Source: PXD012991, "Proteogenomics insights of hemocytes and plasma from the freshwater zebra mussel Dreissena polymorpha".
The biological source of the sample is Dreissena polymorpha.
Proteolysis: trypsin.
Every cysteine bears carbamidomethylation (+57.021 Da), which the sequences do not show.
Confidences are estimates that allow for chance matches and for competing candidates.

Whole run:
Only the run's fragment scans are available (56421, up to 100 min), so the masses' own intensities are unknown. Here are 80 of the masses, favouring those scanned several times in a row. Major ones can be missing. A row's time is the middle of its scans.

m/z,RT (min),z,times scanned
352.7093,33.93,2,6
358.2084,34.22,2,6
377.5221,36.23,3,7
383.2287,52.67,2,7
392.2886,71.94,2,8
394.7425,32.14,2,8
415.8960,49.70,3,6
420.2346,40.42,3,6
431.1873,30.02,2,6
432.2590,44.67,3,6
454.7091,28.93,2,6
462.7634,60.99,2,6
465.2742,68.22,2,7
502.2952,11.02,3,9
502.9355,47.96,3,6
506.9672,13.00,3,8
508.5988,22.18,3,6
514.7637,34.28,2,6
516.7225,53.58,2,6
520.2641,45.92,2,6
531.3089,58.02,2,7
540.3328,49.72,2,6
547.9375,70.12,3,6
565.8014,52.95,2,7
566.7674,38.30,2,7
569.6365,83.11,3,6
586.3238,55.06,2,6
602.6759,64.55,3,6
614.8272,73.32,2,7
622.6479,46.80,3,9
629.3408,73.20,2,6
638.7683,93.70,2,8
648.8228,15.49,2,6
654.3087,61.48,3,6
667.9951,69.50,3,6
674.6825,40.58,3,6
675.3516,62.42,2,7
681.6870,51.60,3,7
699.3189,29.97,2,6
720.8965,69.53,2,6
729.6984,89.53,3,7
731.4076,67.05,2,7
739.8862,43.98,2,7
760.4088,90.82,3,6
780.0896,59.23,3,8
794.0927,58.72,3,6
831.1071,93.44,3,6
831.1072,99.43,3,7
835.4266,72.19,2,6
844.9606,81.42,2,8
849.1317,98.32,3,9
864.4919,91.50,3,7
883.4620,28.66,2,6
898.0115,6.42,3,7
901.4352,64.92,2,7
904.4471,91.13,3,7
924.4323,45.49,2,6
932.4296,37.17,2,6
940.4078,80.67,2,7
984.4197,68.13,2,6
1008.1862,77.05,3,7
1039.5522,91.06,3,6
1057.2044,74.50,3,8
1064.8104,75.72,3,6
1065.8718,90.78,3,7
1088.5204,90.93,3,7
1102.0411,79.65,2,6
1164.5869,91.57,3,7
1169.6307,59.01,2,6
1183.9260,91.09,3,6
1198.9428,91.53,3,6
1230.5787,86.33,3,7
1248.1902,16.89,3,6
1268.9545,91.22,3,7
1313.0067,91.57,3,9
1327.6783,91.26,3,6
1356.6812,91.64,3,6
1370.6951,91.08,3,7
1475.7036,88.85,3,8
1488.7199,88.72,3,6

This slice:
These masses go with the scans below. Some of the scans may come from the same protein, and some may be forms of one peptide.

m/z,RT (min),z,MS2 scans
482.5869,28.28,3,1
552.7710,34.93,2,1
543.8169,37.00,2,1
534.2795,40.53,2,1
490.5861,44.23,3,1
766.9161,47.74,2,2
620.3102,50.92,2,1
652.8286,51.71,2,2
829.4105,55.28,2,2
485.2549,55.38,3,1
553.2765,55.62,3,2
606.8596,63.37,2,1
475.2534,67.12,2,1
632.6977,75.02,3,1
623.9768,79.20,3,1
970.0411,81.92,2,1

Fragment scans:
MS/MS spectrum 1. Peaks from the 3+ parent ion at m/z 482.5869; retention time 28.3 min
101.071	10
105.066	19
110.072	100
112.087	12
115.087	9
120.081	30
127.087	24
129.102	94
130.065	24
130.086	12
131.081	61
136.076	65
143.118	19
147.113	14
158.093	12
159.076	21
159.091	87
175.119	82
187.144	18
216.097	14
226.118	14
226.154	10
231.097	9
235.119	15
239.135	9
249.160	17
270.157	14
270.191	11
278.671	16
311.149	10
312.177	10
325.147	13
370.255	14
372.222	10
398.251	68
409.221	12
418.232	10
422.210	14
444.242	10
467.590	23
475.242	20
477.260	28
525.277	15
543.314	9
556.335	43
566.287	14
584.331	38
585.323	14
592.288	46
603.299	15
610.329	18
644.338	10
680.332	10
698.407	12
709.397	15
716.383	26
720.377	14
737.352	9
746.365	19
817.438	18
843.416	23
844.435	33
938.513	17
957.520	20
Sequence: IYTETQVYKGSR with an M+1 precursor
ID confidence: 65%
Close rivals: another sequence or form 35%
Protein: NADH dehydrogenase [ubiquinone] 1 beta subcomplex subunit 6 (DPMN_089876, A0A9D4QYL7), if the peptide is right
Peak assignments: imm. Q = 101.071, imm. R-NH3 = 112.087, imm. Y = 136.076, y1-NH3 = 158.093, y1 = 175.119, a2 = 249.160, y9-H2O²⁺ = 525.277, y5 = 610.329, y6 = 709.397, y8 = 938.513

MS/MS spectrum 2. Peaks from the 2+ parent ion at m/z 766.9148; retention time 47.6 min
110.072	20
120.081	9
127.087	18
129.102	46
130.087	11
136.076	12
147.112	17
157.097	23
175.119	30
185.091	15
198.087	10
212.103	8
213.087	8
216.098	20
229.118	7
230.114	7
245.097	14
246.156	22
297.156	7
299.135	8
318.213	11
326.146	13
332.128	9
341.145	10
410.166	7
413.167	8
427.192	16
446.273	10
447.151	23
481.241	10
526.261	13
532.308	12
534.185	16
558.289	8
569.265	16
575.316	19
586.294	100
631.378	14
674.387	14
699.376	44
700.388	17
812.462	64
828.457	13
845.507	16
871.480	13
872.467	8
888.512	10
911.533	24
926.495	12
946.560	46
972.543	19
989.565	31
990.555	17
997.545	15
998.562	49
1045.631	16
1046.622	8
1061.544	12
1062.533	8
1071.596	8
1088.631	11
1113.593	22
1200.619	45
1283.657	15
Sequence: unknown
Some peaks fit a peptide that may have been co-isolated: SPM(+15.99)SDSVLLPNEAR, charge 2, m/z 766.38; its peaks: y1 = 175.119, b2 = 185.091, y2 = 246.156, b3 = 332.128, b5 = 534.185, y5 = 586.294, y6 = 699.376, y7 = 812.462, y8 = 911.533, y9 = 998.562, y10 = 1113.593, y11 = 1200.619

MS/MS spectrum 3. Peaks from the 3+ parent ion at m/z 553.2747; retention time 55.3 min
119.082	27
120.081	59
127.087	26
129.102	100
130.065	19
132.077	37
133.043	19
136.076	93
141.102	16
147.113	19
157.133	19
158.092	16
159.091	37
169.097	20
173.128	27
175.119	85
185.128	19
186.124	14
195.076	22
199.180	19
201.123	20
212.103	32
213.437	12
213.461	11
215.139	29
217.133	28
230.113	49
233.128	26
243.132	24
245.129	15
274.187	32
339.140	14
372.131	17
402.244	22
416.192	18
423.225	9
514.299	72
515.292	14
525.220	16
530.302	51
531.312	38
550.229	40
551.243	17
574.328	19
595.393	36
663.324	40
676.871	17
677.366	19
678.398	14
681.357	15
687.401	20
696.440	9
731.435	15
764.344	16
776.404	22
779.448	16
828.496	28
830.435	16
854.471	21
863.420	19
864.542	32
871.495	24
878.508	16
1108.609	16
Sequence: TQWPNCPSIK(+43.01)EVR
ID confidence: 90%
Protein: Cathepsin B-like cysteine proteinase (DPMN_021154, A0A9D4SAV5)
Peak assignments: imm. C(cam) = 133.043, y1-NH3 = 158.092, imm. W = 159.091, y1 = 175.119, b2-H2O = 212.103, b2 = 230.113, y2 = 274.187, internal PNC = 372.131, b3 = 416.192, y4 = 574.328, y7-NH3 = 854.471, y7 = 871.495

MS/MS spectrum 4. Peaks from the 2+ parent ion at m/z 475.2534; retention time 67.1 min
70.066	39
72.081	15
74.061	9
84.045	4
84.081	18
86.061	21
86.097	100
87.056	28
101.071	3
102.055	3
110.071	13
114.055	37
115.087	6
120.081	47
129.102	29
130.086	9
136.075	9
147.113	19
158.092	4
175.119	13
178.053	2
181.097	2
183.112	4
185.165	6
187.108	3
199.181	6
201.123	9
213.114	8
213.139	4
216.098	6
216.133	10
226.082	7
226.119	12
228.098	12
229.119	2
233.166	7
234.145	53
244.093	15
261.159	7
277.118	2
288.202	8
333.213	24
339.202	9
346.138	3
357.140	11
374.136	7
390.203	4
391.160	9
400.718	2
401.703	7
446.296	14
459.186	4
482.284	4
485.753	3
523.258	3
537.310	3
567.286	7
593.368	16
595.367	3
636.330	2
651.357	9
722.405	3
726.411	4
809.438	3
Sequence: (+42.01)-ANEFLVSK
ID confidence: 99%
Protein: EF-hand domain-containing protein (DPMN_065613, A0A9D3YSH6)
Peak assignments: imm. V = 72.081, imm. E-H2O = 84.045, imm. K-NH3 = 84.081, a1 = 86.061, imm. L/I = 86.097, imm. N = 87.056, imm. E = 102.055, b1 = 114.055, imm. F = 120.081, y1-H2O = 129.102, y1-NH3 = 130.086, y1 = 147.113, internal VS = 187.108, internal NE-CO = 216.098, y2-H2O = 216.133, internal NE-H2O = 226.082, b2 = 228.098, internal FL-CO = 233.166, y2 = 234.145, internal NE = 244.093, internal FL = 261.159, internal EF = 277.118, y3 = 333.213, b3 = 357.140, internal EFL = 390.203, internal NEF = 391.160, y4 = 446.296, y5 = 593.368, y6 = 722.405

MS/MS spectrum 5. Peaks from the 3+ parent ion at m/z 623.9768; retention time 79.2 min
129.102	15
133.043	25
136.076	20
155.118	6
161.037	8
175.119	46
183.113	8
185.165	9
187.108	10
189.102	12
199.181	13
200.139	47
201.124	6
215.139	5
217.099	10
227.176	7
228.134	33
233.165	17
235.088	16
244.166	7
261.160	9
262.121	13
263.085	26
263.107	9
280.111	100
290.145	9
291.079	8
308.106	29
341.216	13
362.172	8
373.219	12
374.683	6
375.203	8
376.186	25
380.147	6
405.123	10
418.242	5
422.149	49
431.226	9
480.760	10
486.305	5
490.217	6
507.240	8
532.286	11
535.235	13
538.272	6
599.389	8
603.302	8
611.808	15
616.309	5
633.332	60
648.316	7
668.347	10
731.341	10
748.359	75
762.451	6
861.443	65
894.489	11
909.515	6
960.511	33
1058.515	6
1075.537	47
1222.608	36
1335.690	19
Sequence: CFNILFDVIDTNKDR
ID confidence: 99%
Protein: EF-hand domain-containing protein (DPMN_065613, A0A9D3YSH6)
Peak assignments: a1 = 133.043, y1 = 175.119, internal IL-CO = 199.181, internal NI-CO = 200.139, internal IL = 227.176, internal NI = 228.134, internal LF-CO = 233.165, internal LF = 261.160, internal FN = 262.121, a2 = 280.111, y2 = 290.145, b2 = 308.106, internal NIL = 341.216, internal FDV = 362.172, y6²⁺ = 374.683, internal FNI = 375.203, internal LFD = 376.186, b3-NH3 = 405.123, y3 = 418.242, b3 = 422.149, y7²⁺ = 431.226, y8²⁺ = 480.760, a4 = 507.240, y4 = 532.286, b4 = 535.235, y9²⁺ = 538.272, y10²⁺ = 611.808, y5-NH3 = 616.309, y5 = 633.332, b5 = 648.316, y11²⁺ = 668.347, y6 = 748.359, y7 = 861.443, y8 = 960.511, y9-NH3 = 1058.515, y9 = 1075.537, y10 = 1222.608, y11 = 1335.690

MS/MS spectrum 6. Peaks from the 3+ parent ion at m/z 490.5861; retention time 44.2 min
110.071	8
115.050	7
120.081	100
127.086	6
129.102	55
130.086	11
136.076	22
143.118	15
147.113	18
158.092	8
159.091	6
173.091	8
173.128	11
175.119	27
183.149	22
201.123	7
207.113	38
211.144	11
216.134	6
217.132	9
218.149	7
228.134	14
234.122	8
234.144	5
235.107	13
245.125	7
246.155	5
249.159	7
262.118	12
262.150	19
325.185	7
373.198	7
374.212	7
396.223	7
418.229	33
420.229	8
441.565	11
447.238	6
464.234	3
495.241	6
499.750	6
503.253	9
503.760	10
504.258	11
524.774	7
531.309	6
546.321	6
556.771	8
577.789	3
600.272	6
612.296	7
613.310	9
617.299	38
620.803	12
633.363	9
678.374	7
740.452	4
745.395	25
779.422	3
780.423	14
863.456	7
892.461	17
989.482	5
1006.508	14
Sequence: FPLNAM(+15.99)FSKPSSK
ID confidence: 99%
Protein: Actin-related protein 2/3 complex subunit 3 (DPMN_010265, A0A9D4MYH8)
Peak assignments: imm. F = 120.081, y1-H2O = 129.102, y1-NH3 = 130.086, y1 = 147.113, y2-H2O = 216.134, a2 = 217.132, y2 = 234.144, b2 = 245.125, internal PLN = 325.185, internal PLNA = 396.223, y4 = 418.229, y12³⁺ = 441.565, y8²⁺ = 464.234, y9²⁺ = 499.750, y10-CH4SO²⁺ = 524.774, y5 = 546.321, y10²⁺ = 556.771, y11²⁺ = 613.310, y6 = 633.363, y7 = 780.423, y8-CH4SO = 863.456

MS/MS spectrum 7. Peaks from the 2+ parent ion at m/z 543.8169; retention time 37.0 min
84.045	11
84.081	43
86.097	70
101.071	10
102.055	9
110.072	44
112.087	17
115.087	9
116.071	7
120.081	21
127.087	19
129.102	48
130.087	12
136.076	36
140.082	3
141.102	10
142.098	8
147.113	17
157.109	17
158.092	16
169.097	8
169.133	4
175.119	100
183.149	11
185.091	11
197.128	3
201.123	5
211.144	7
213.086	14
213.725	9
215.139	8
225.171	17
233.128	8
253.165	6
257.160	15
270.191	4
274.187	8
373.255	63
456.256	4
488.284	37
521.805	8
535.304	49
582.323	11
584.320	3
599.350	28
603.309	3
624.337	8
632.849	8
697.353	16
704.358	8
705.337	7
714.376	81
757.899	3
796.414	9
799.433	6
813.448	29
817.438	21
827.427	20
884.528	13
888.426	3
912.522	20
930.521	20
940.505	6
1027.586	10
Sequence: RLLTDDVVR
ID confidence: 99%
Protein: Uncharacterized protein (DPMN_045065, A0A9D4I114)
Peak assignments: imm. L/I = 86.097, imm. R-NH3 = 112.087, y1-H2O = 157.109, y1-NH3 = 158.092, y1 = 175.119, internal LT-H2O = 197.128, internal LT = 215.139, b2-NH3 = 253.165, y2-NH3 = 257.160, b2 = 270.191, y2 = 274.187, y3 = 373.255, y4 = 488.284, precursor-NH3²⁺ = 535.304, b5-NH3 = 582.323, b5 = 599.350, y5 = 603.309, b6-NH3 = 697.353, y6 = 704.358, b6 = 714.376, b7-NH3 = 796.414, y7-H2O = 799.433, b7 = 813.448, y7 = 817.438, b8 = 912.522, y8 = 930.521

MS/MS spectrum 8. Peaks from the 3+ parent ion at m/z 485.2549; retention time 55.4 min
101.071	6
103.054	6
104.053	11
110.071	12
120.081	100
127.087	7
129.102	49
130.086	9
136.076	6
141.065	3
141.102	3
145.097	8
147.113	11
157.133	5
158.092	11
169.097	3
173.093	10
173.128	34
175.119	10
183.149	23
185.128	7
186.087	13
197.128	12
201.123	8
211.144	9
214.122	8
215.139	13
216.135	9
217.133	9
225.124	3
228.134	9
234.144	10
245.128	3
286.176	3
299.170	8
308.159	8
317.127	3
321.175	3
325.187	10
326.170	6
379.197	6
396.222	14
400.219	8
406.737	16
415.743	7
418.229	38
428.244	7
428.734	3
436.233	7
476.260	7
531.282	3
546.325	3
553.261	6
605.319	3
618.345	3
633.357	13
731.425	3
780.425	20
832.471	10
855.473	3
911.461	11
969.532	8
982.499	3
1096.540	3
Against scan 6, the neutral mass is about 15.99 Da lighter. The peaks in common include that scan's b2, y1, y2, y4, y5, y6 and y7. Shifted by that mass, divided by the ion's charge: scan 6's y11²⁺ to 605.319, y12³⁺ to 436.233.
Sequence: FPLNAMFSKPSSK
ID confidence: 99%
Protein: Actin-related protein 2/3 complex subunit 3 (DPMN_010265, A0A9D4MYH8)
Peak assignments: imm. M = 104.053, imm. F = 120.081, y1-H2O = 129.102, y1-NH3 = 130.086, y1 = 147.113, y2-H2O = 216.135, a2 = 217.133, y2 = 234.144, b2 = 245.128, internal LNA = 299.170, internal NAM = 317.127, y3 = 321.175, internal PLN = 325.187, internal PLNA = 396.222, y4-H2O = 400.219, y4 = 418.229, y12³⁺ = 436.233, y5 = 546.325, y11²⁺ = 605.319, y6 = 633.357, y7 = 780.425, y8 = 911.461, y9 = 982.499, y10 = 1096.540

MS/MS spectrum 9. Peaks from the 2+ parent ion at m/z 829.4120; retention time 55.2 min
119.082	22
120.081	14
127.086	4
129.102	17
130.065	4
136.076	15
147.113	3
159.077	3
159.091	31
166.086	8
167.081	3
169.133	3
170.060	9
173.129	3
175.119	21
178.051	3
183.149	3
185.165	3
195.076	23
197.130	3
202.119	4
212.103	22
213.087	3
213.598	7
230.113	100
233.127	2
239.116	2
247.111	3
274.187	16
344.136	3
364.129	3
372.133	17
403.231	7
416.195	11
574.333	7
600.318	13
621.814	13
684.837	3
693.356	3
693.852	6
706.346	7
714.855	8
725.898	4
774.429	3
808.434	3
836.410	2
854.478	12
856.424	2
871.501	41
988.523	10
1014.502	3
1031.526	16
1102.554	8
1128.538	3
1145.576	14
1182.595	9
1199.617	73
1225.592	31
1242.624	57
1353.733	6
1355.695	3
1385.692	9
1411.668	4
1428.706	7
The same neutral mass as scan 3, at another charge and at about the same time. Recurring here: scan 3's b2, b3, y1, y2, y4 and y7.
Sequence: TQWPNCPSIK(+43.01)EVR
ID confidence: 90%
Protein: Cathepsin B-like cysteine proteinase (DPMN_021154, A0A9D4SAV5)
Peak assignments: imm. W = 159.091, y1 = 175.119, a2 = 202.119, b2-H2O = 212.103, b2-NH3 = 213.087, b2 = 230.113, y2 = 274.187, internal PNC = 372.133, y3 = 403.231, b3 = 416.195, y4 = 574.333, y10²⁺ = 621.814, y11-NH3²⁺ = 706.346, y11²⁺ = 714.855, y7-NH3 = 854.478, y7 = 871.501, y8-NH3 = 1014.502, y8 = 1031.526, y9-NH3 = 1128.538, y9 = 1145.576, y10-NH3 = 1225.592, y10 = 1242.624, y11-NH3 = 1411.668, y11 = 1428.706

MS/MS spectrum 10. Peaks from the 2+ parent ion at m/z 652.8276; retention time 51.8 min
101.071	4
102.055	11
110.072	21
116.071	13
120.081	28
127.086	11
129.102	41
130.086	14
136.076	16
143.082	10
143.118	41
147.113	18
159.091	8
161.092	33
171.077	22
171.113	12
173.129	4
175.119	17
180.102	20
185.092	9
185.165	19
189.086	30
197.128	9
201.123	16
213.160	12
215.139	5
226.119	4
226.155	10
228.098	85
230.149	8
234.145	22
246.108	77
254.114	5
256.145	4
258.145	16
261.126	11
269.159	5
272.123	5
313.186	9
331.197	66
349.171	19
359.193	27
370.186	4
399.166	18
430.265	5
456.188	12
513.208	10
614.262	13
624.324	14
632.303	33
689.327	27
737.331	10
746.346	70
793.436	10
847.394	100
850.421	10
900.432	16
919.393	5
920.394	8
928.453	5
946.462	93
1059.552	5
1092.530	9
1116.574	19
Sequence: TSGIVTGGPWDSK
ID confidence: 99%
Protein: Cathepsin B-like cysteine proteinase (DPMN_021154, A0A9D4SAV5)
Peak assignments: y1-H2O = 129.102, y1-NH3 = 130.086, internal GI-CO = 143.118, y1 = 147.113, imm. W = 159.091, a2 = 161.092, b2-H2O = 171.077, internal GI = 171.113, internal VT-CO = 173.129, internal IV-CO = 185.165, b2 = 189.086, internal VT = 201.123, internal IV = 213.160, b3-H2O = 228.098, y2 = 234.145, b3 = 246.108, internal SGI = 258.145, a4 = 331.197, y3 = 349.171, b4 = 359.193, internal PWD = 399.166, internal GPWD = 456.188, y5 = 632.303, y6 = 689.327, y7 = 746.346, y8 = 847.394, y9-H2O = 928.453, y9 = 946.462, y10 = 1059.552, y11 = 1116.574

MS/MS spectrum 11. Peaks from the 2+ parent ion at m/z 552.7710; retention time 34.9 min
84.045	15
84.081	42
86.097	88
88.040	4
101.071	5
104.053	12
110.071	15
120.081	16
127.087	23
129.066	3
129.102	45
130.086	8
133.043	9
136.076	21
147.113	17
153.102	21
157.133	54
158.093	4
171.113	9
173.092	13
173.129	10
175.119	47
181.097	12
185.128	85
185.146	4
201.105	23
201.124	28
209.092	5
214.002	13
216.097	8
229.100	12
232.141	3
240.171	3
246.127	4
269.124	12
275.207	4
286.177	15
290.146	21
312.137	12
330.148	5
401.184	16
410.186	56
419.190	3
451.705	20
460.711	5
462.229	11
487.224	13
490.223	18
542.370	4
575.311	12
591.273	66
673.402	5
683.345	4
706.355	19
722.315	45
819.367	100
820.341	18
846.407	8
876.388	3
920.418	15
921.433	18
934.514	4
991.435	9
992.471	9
Sequence: LATPMTAEDR
ID confidence: 99%
Protein: NADH dehydrogenase [ubiquinone] 1 beta subcomplex subunit 6 (DPMN_089876, A0A9D4QYL7)
Peak assignments: imm. E-H2O = 84.045, imm. L/I = 86.097, imm. D = 88.040, imm. M = 104.053, a2 = 157.133, y1-NH3 = 158.093, internal AT = 173.092, y1 = 175.119, b2 = 185.128, internal PM-CO = 201.105, internal PM = 229.100, b3 = 286.177, y2 = 290.146, internal TPM-H2O = 312.137, internal TPM = 330.148, y3-H2O = 401.184, y7²⁺ = 410.186, y3 = 419.190, y8-H2O²⁺ = 451.705, y8²⁺ = 460.711, y9-H2O²⁺ = 487.224, y4 = 490.223, y5 = 591.273, y6 = 722.315, y7 = 819.367, y8 = 920.418

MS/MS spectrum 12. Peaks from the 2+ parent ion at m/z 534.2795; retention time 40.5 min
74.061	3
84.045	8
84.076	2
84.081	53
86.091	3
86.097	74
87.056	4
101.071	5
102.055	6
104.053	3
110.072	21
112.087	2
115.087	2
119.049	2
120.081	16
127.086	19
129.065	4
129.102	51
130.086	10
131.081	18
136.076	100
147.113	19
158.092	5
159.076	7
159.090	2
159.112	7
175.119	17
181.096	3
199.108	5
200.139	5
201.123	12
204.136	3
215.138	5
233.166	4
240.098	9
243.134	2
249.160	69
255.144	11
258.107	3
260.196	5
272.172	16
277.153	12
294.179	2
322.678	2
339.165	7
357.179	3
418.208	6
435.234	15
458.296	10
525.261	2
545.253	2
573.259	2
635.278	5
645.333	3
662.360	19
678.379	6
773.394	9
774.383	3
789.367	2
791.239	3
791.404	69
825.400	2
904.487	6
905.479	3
Sequence: YIEQVYPR
ID confidence: 99%
Protein: NADH dehydrogenase [ubiquinone] 1 beta subcomplex subunit 6 (DPMN_089876, A0A9D4QYL7)
Peak assignments: imm. E-H2O = 84.045, imm. L/I = 86.097, imm. Q = 101.071, imm. E = 102.055, imm. R-NH3 = 112.087, imm. Y = 136.076, y1-NH3 = 158.092, y1 = 175.119, internal IE-CO = 215.138, internal EQ-H2O = 240.098, internal IE = 243.134, a2 = 249.160, y2-NH3 = 255.144, internal EQ = 258.107, y2 = 272.172, b2 = 277.153, internal EQV-H2O = 339.165, internal EQV = 357.179, y3-NH3 = 418.208, y3 = 435.234, y5-NH3 = 645.333, y5 = 662.360, y6-H2O = 773.394, y6-NH3 = 774.383, y6 = 791.404, y7 = 904.487

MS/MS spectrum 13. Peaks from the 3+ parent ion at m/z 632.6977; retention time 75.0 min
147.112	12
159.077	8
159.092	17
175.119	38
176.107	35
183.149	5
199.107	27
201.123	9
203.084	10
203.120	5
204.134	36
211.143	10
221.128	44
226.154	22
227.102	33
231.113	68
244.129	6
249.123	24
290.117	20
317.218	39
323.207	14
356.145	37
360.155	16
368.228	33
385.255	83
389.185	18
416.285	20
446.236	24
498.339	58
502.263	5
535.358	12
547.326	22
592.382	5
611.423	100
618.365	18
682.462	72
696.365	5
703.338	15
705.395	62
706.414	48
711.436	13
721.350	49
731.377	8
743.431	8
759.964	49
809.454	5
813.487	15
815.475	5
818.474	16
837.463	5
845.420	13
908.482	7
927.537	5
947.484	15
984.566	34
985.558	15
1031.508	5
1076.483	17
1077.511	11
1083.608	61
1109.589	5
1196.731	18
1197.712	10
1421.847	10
Sequence: FTEPPKLVGNMALLPLR
ID confidence: 99%
Protein: Actin-related protein 2/3 complex subunit 3 (DPMN_010265, A0A9D4MYH8)
Peak assignments: y1 = 175.119, internal LP-CO = 183.149, internal EP-CO = 199.107, internal MA = 203.084, internal LP = 211.143, a2 = 221.128, internal PK = 226.154, internal EP = 227.102, b2-H2O = 231.113, b2 = 249.123, internal PPK = 323.207, b3-H2O = 360.155, y3-NH3 = 368.228, y3 = 385.255, y4 = 498.339, internal PPKLV = 535.358, internal PPKLVG = 592.382, y5 = 611.423, y6 = 682.462, y13²⁺ = 711.436, y14²⁺ = 759.964, y15-H2O²⁺ = 815.475, y8 = 927.537, y9 = 984.566

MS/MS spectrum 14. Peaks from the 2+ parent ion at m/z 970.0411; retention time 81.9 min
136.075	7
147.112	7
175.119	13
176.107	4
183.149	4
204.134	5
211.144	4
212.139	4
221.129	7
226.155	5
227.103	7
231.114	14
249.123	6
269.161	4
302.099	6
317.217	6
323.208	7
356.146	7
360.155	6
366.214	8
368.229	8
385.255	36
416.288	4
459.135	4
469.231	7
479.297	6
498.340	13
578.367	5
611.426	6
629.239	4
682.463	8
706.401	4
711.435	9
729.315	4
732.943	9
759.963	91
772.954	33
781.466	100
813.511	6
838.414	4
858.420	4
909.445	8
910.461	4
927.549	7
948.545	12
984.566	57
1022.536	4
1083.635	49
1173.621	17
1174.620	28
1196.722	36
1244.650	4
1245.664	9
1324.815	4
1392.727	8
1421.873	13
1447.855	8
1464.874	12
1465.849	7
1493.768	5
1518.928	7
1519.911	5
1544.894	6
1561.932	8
Against scan 13, this peptide measures about 43.00 Da heavier. The peaks in common include that scan's b2, y1, y3, y4, y5, y6, y8 and y9. Shifted by that mass, divided by the ion's charge: scan 13's y13²⁺ to 732.943, y14²⁺ to 781.466.
Sequence: FTEPPK(+43.01)LVGNMALLPLR
ID confidence: 90%
Protein: Actin-related protein 2/3 complex subunit 3 (DPMN_010265, A0A9D4MYH8)
Peak assignments: y1 = 175.119, internal LP-CO = 183.149, internal LP = 211.144, a2 = 221.129, internal EP = 227.103, b2-H2O = 231.114, b2 = 249.123, internal PK(+43.01) = 269.161, b3-H2O = 360.155, internal PPK(+43.01) = 366.214, y3-NH3 = 368.229, y3 = 385.255, internal PPK(+43.01)L = 479.297, y4 = 498.340, internal PPK(+43.01)LV = 578.367, y5 = 611.426, y6 = 682.463, y13²⁺ = 732.943, y14-NH3²⁺ = 772.954, y14²⁺ = 781.466, y7 = 813.511, y8 = 927.549, y9 = 984.566, y10 = 1083.635, y11 = 1196.722, y13-NH3 = 1447.855, y13 = 1464.874, y14-NH3 = 1544.894, y14 = 1561.932

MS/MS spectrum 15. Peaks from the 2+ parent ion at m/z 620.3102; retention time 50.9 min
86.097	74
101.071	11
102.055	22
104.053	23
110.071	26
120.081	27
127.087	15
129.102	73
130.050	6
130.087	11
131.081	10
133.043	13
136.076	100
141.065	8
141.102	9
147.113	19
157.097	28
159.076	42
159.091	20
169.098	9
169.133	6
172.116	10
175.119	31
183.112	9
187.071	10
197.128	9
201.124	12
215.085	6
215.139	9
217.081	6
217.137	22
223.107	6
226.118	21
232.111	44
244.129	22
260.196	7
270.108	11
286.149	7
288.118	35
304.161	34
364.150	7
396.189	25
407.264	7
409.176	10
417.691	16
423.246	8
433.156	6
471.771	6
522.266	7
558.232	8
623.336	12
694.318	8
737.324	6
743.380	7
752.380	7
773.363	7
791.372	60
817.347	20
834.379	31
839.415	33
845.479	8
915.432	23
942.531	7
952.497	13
Sequence: TGEISESEFIK
ID confidence: 99%
Protein: EF-hand domain-containing protein (DPMN_065613, A0A9D3YSH6)
Peak assignments: imm. L/I = 86.097, imm. E = 102.055, imm. F = 120.081, y1-H2O = 129.102, y1-NH3 = 130.087, a2 = 131.081, b2-H2O = 141.065, y1 = 147.113, b2 = 159.076, y2 = 260.196, b3-H2O = 270.108, b3 = 288.118, internal SEF = 364.150, y3 = 407.264, internal SESE = 433.156, y5 = 623.336, y6 = 752.380, y7 = 839.415, y8 = 952.497

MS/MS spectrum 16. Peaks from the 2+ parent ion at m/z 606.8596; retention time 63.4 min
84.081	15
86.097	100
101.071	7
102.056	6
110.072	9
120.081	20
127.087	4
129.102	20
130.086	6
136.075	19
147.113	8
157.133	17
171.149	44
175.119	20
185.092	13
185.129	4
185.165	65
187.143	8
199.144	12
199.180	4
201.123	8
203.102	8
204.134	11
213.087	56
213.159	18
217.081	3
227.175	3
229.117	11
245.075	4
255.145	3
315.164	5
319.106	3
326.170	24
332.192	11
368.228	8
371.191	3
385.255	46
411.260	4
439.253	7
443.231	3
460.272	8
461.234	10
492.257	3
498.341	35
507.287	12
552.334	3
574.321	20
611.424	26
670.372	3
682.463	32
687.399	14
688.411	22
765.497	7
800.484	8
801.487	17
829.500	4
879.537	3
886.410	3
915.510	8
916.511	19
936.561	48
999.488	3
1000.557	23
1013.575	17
Compared with scan 13, the neutral mass is about 683.37 Da lighter. Recurring here: that scan's y1, y3, y4, y5 and y6.
Sequence: LVGNM(+15.99)ALLPLR
ID confidence: 99%
Protein: Actin-related protein 2/3 complex subunit 3 (DPMN_010265, A0A9D4MYH8)
Peak assignments: imm. L/I = 86.097, y1 = 175.119, a2 = 185.165, b2 = 213.159, internal GNM(+15.99) = 319.106, y3-NH3 = 368.228, y3 = 385.255, y4 = 498.341, y5 = 611.424, y6 = 682.463, y7-CH4SO = 765.497, y7 = 829.500, y8-CH4SO = 879.537, y9-CH4SO = 936.561, y9 = 1000.557
Likely interfering peptide: VVPDILLEQGK, charge 2, m/z 605.86; its peaks: y1 = 147.113, b2 = 199.144, y2 = 204.134, y3 = 332.192, y4 = 461.234, y5 = 574.321, y6 = 687.399, y7 = 800.484, y8 = 915.510

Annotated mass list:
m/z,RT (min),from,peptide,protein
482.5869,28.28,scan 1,IYTETQVYKGSR with an M+1 precursor (uncertain),"NADH dehydrogenase [ubiquinone] 1 beta subcomplex subunit 6 (A0A9D4QYL7), if the peptide is right"
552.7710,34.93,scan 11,LATPMTAEDR,NADH dehydrogenase [ubiquinone] 1 beta subcomplex subunit 6 (A0A9D4QYL7)
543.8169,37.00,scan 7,RLLTDDVVR,Uncharacterized protein (A0A9D4I114)
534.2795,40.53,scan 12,YIEQVYPR,NADH dehydrogenase [ubiquinone] 1 beta subcomplex subunit 6 (A0A9D4QYL7)
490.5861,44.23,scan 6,FPLNAM(+15.99)FSKPSSK,Actin-related protein 2/3 complex subunit 3 (A0A9D4MYH8)
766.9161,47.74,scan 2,unknown,-
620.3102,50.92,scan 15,TGEISESEFIK,EF-hand domain-containing protein (A0A9D3YSH6)
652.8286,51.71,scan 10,TSGIVTGGPWDSK,Cathepsin B-like cysteine proteinase (A0A9D4SAV5)
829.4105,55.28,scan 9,TQWPNCPSIK(+43.01)EVR,Cathepsin B-like cysteine proteinase (A0A9D4SAV5)
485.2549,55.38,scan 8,FPLNAMFSKPSSK,Actin-related protein 2/3 complex subunit 3 (A0A9D4MYH8)
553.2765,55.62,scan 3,TQWPNCPSIK(+43.01)EVR,Cathepsin B-like cysteine proteinase (A0A9D4SAV5)
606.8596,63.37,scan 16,LVGNM(+15.99)ALLPLR,Actin-related protein 2/3 complex subunit 3 (A0A9D4MYH8)
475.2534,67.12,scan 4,(+42.01)-ANEFLVSK,EF-hand domain-containing protein (A0A9D3YSH6)
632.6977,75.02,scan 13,FTEPPKLVGNMALLPLR,Actin-related protein 2/3 complex subunit 3 (A0A9D4MYH8)
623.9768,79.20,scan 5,CFNILFDVIDTNKDR,EF-hand domain-containing protein (A0A9D3YSH6)
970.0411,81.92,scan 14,FTEPPK(+43.01)LVGNMALLPLR,Actin-related protein 2/3 complex subunit 3 (A0A9D4MYH8)

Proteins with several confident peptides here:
- Scans 3, 9 and 10: 2 peptides of Cathepsin B-like cysteine proteinase (DPMN_021154, A0A9D4SAV5). These scans cover residues 93-105 and 168-180 of its 336 residues.
- Scans 4, 5 and 15: 3 peptides of EF-hand domain-containing protein (DPMN_065613, A0A9D3YSH6). These scans cover residues 2-9, 68-78 and 98-112 of its 180 residues.
- Scans 6, 8, 13, 14 and 16: 3 peptides of Actin-related protein 2/3 complex subunit 3 (DPMN_010265, A0A9D4MYH8). These scans cover residues 8-24 and 110-122 of its 177 residues.
- Scans 11 and 12: 2 peptides of NADH dehydrogenase [ubiquinone] 1 beta subcomplex subunit 6 (DPMN_089876, A0A9D4QYL7). These scans cover residues 64-73 and 92-99 of its 200 residues. Scan 1 may belong here too.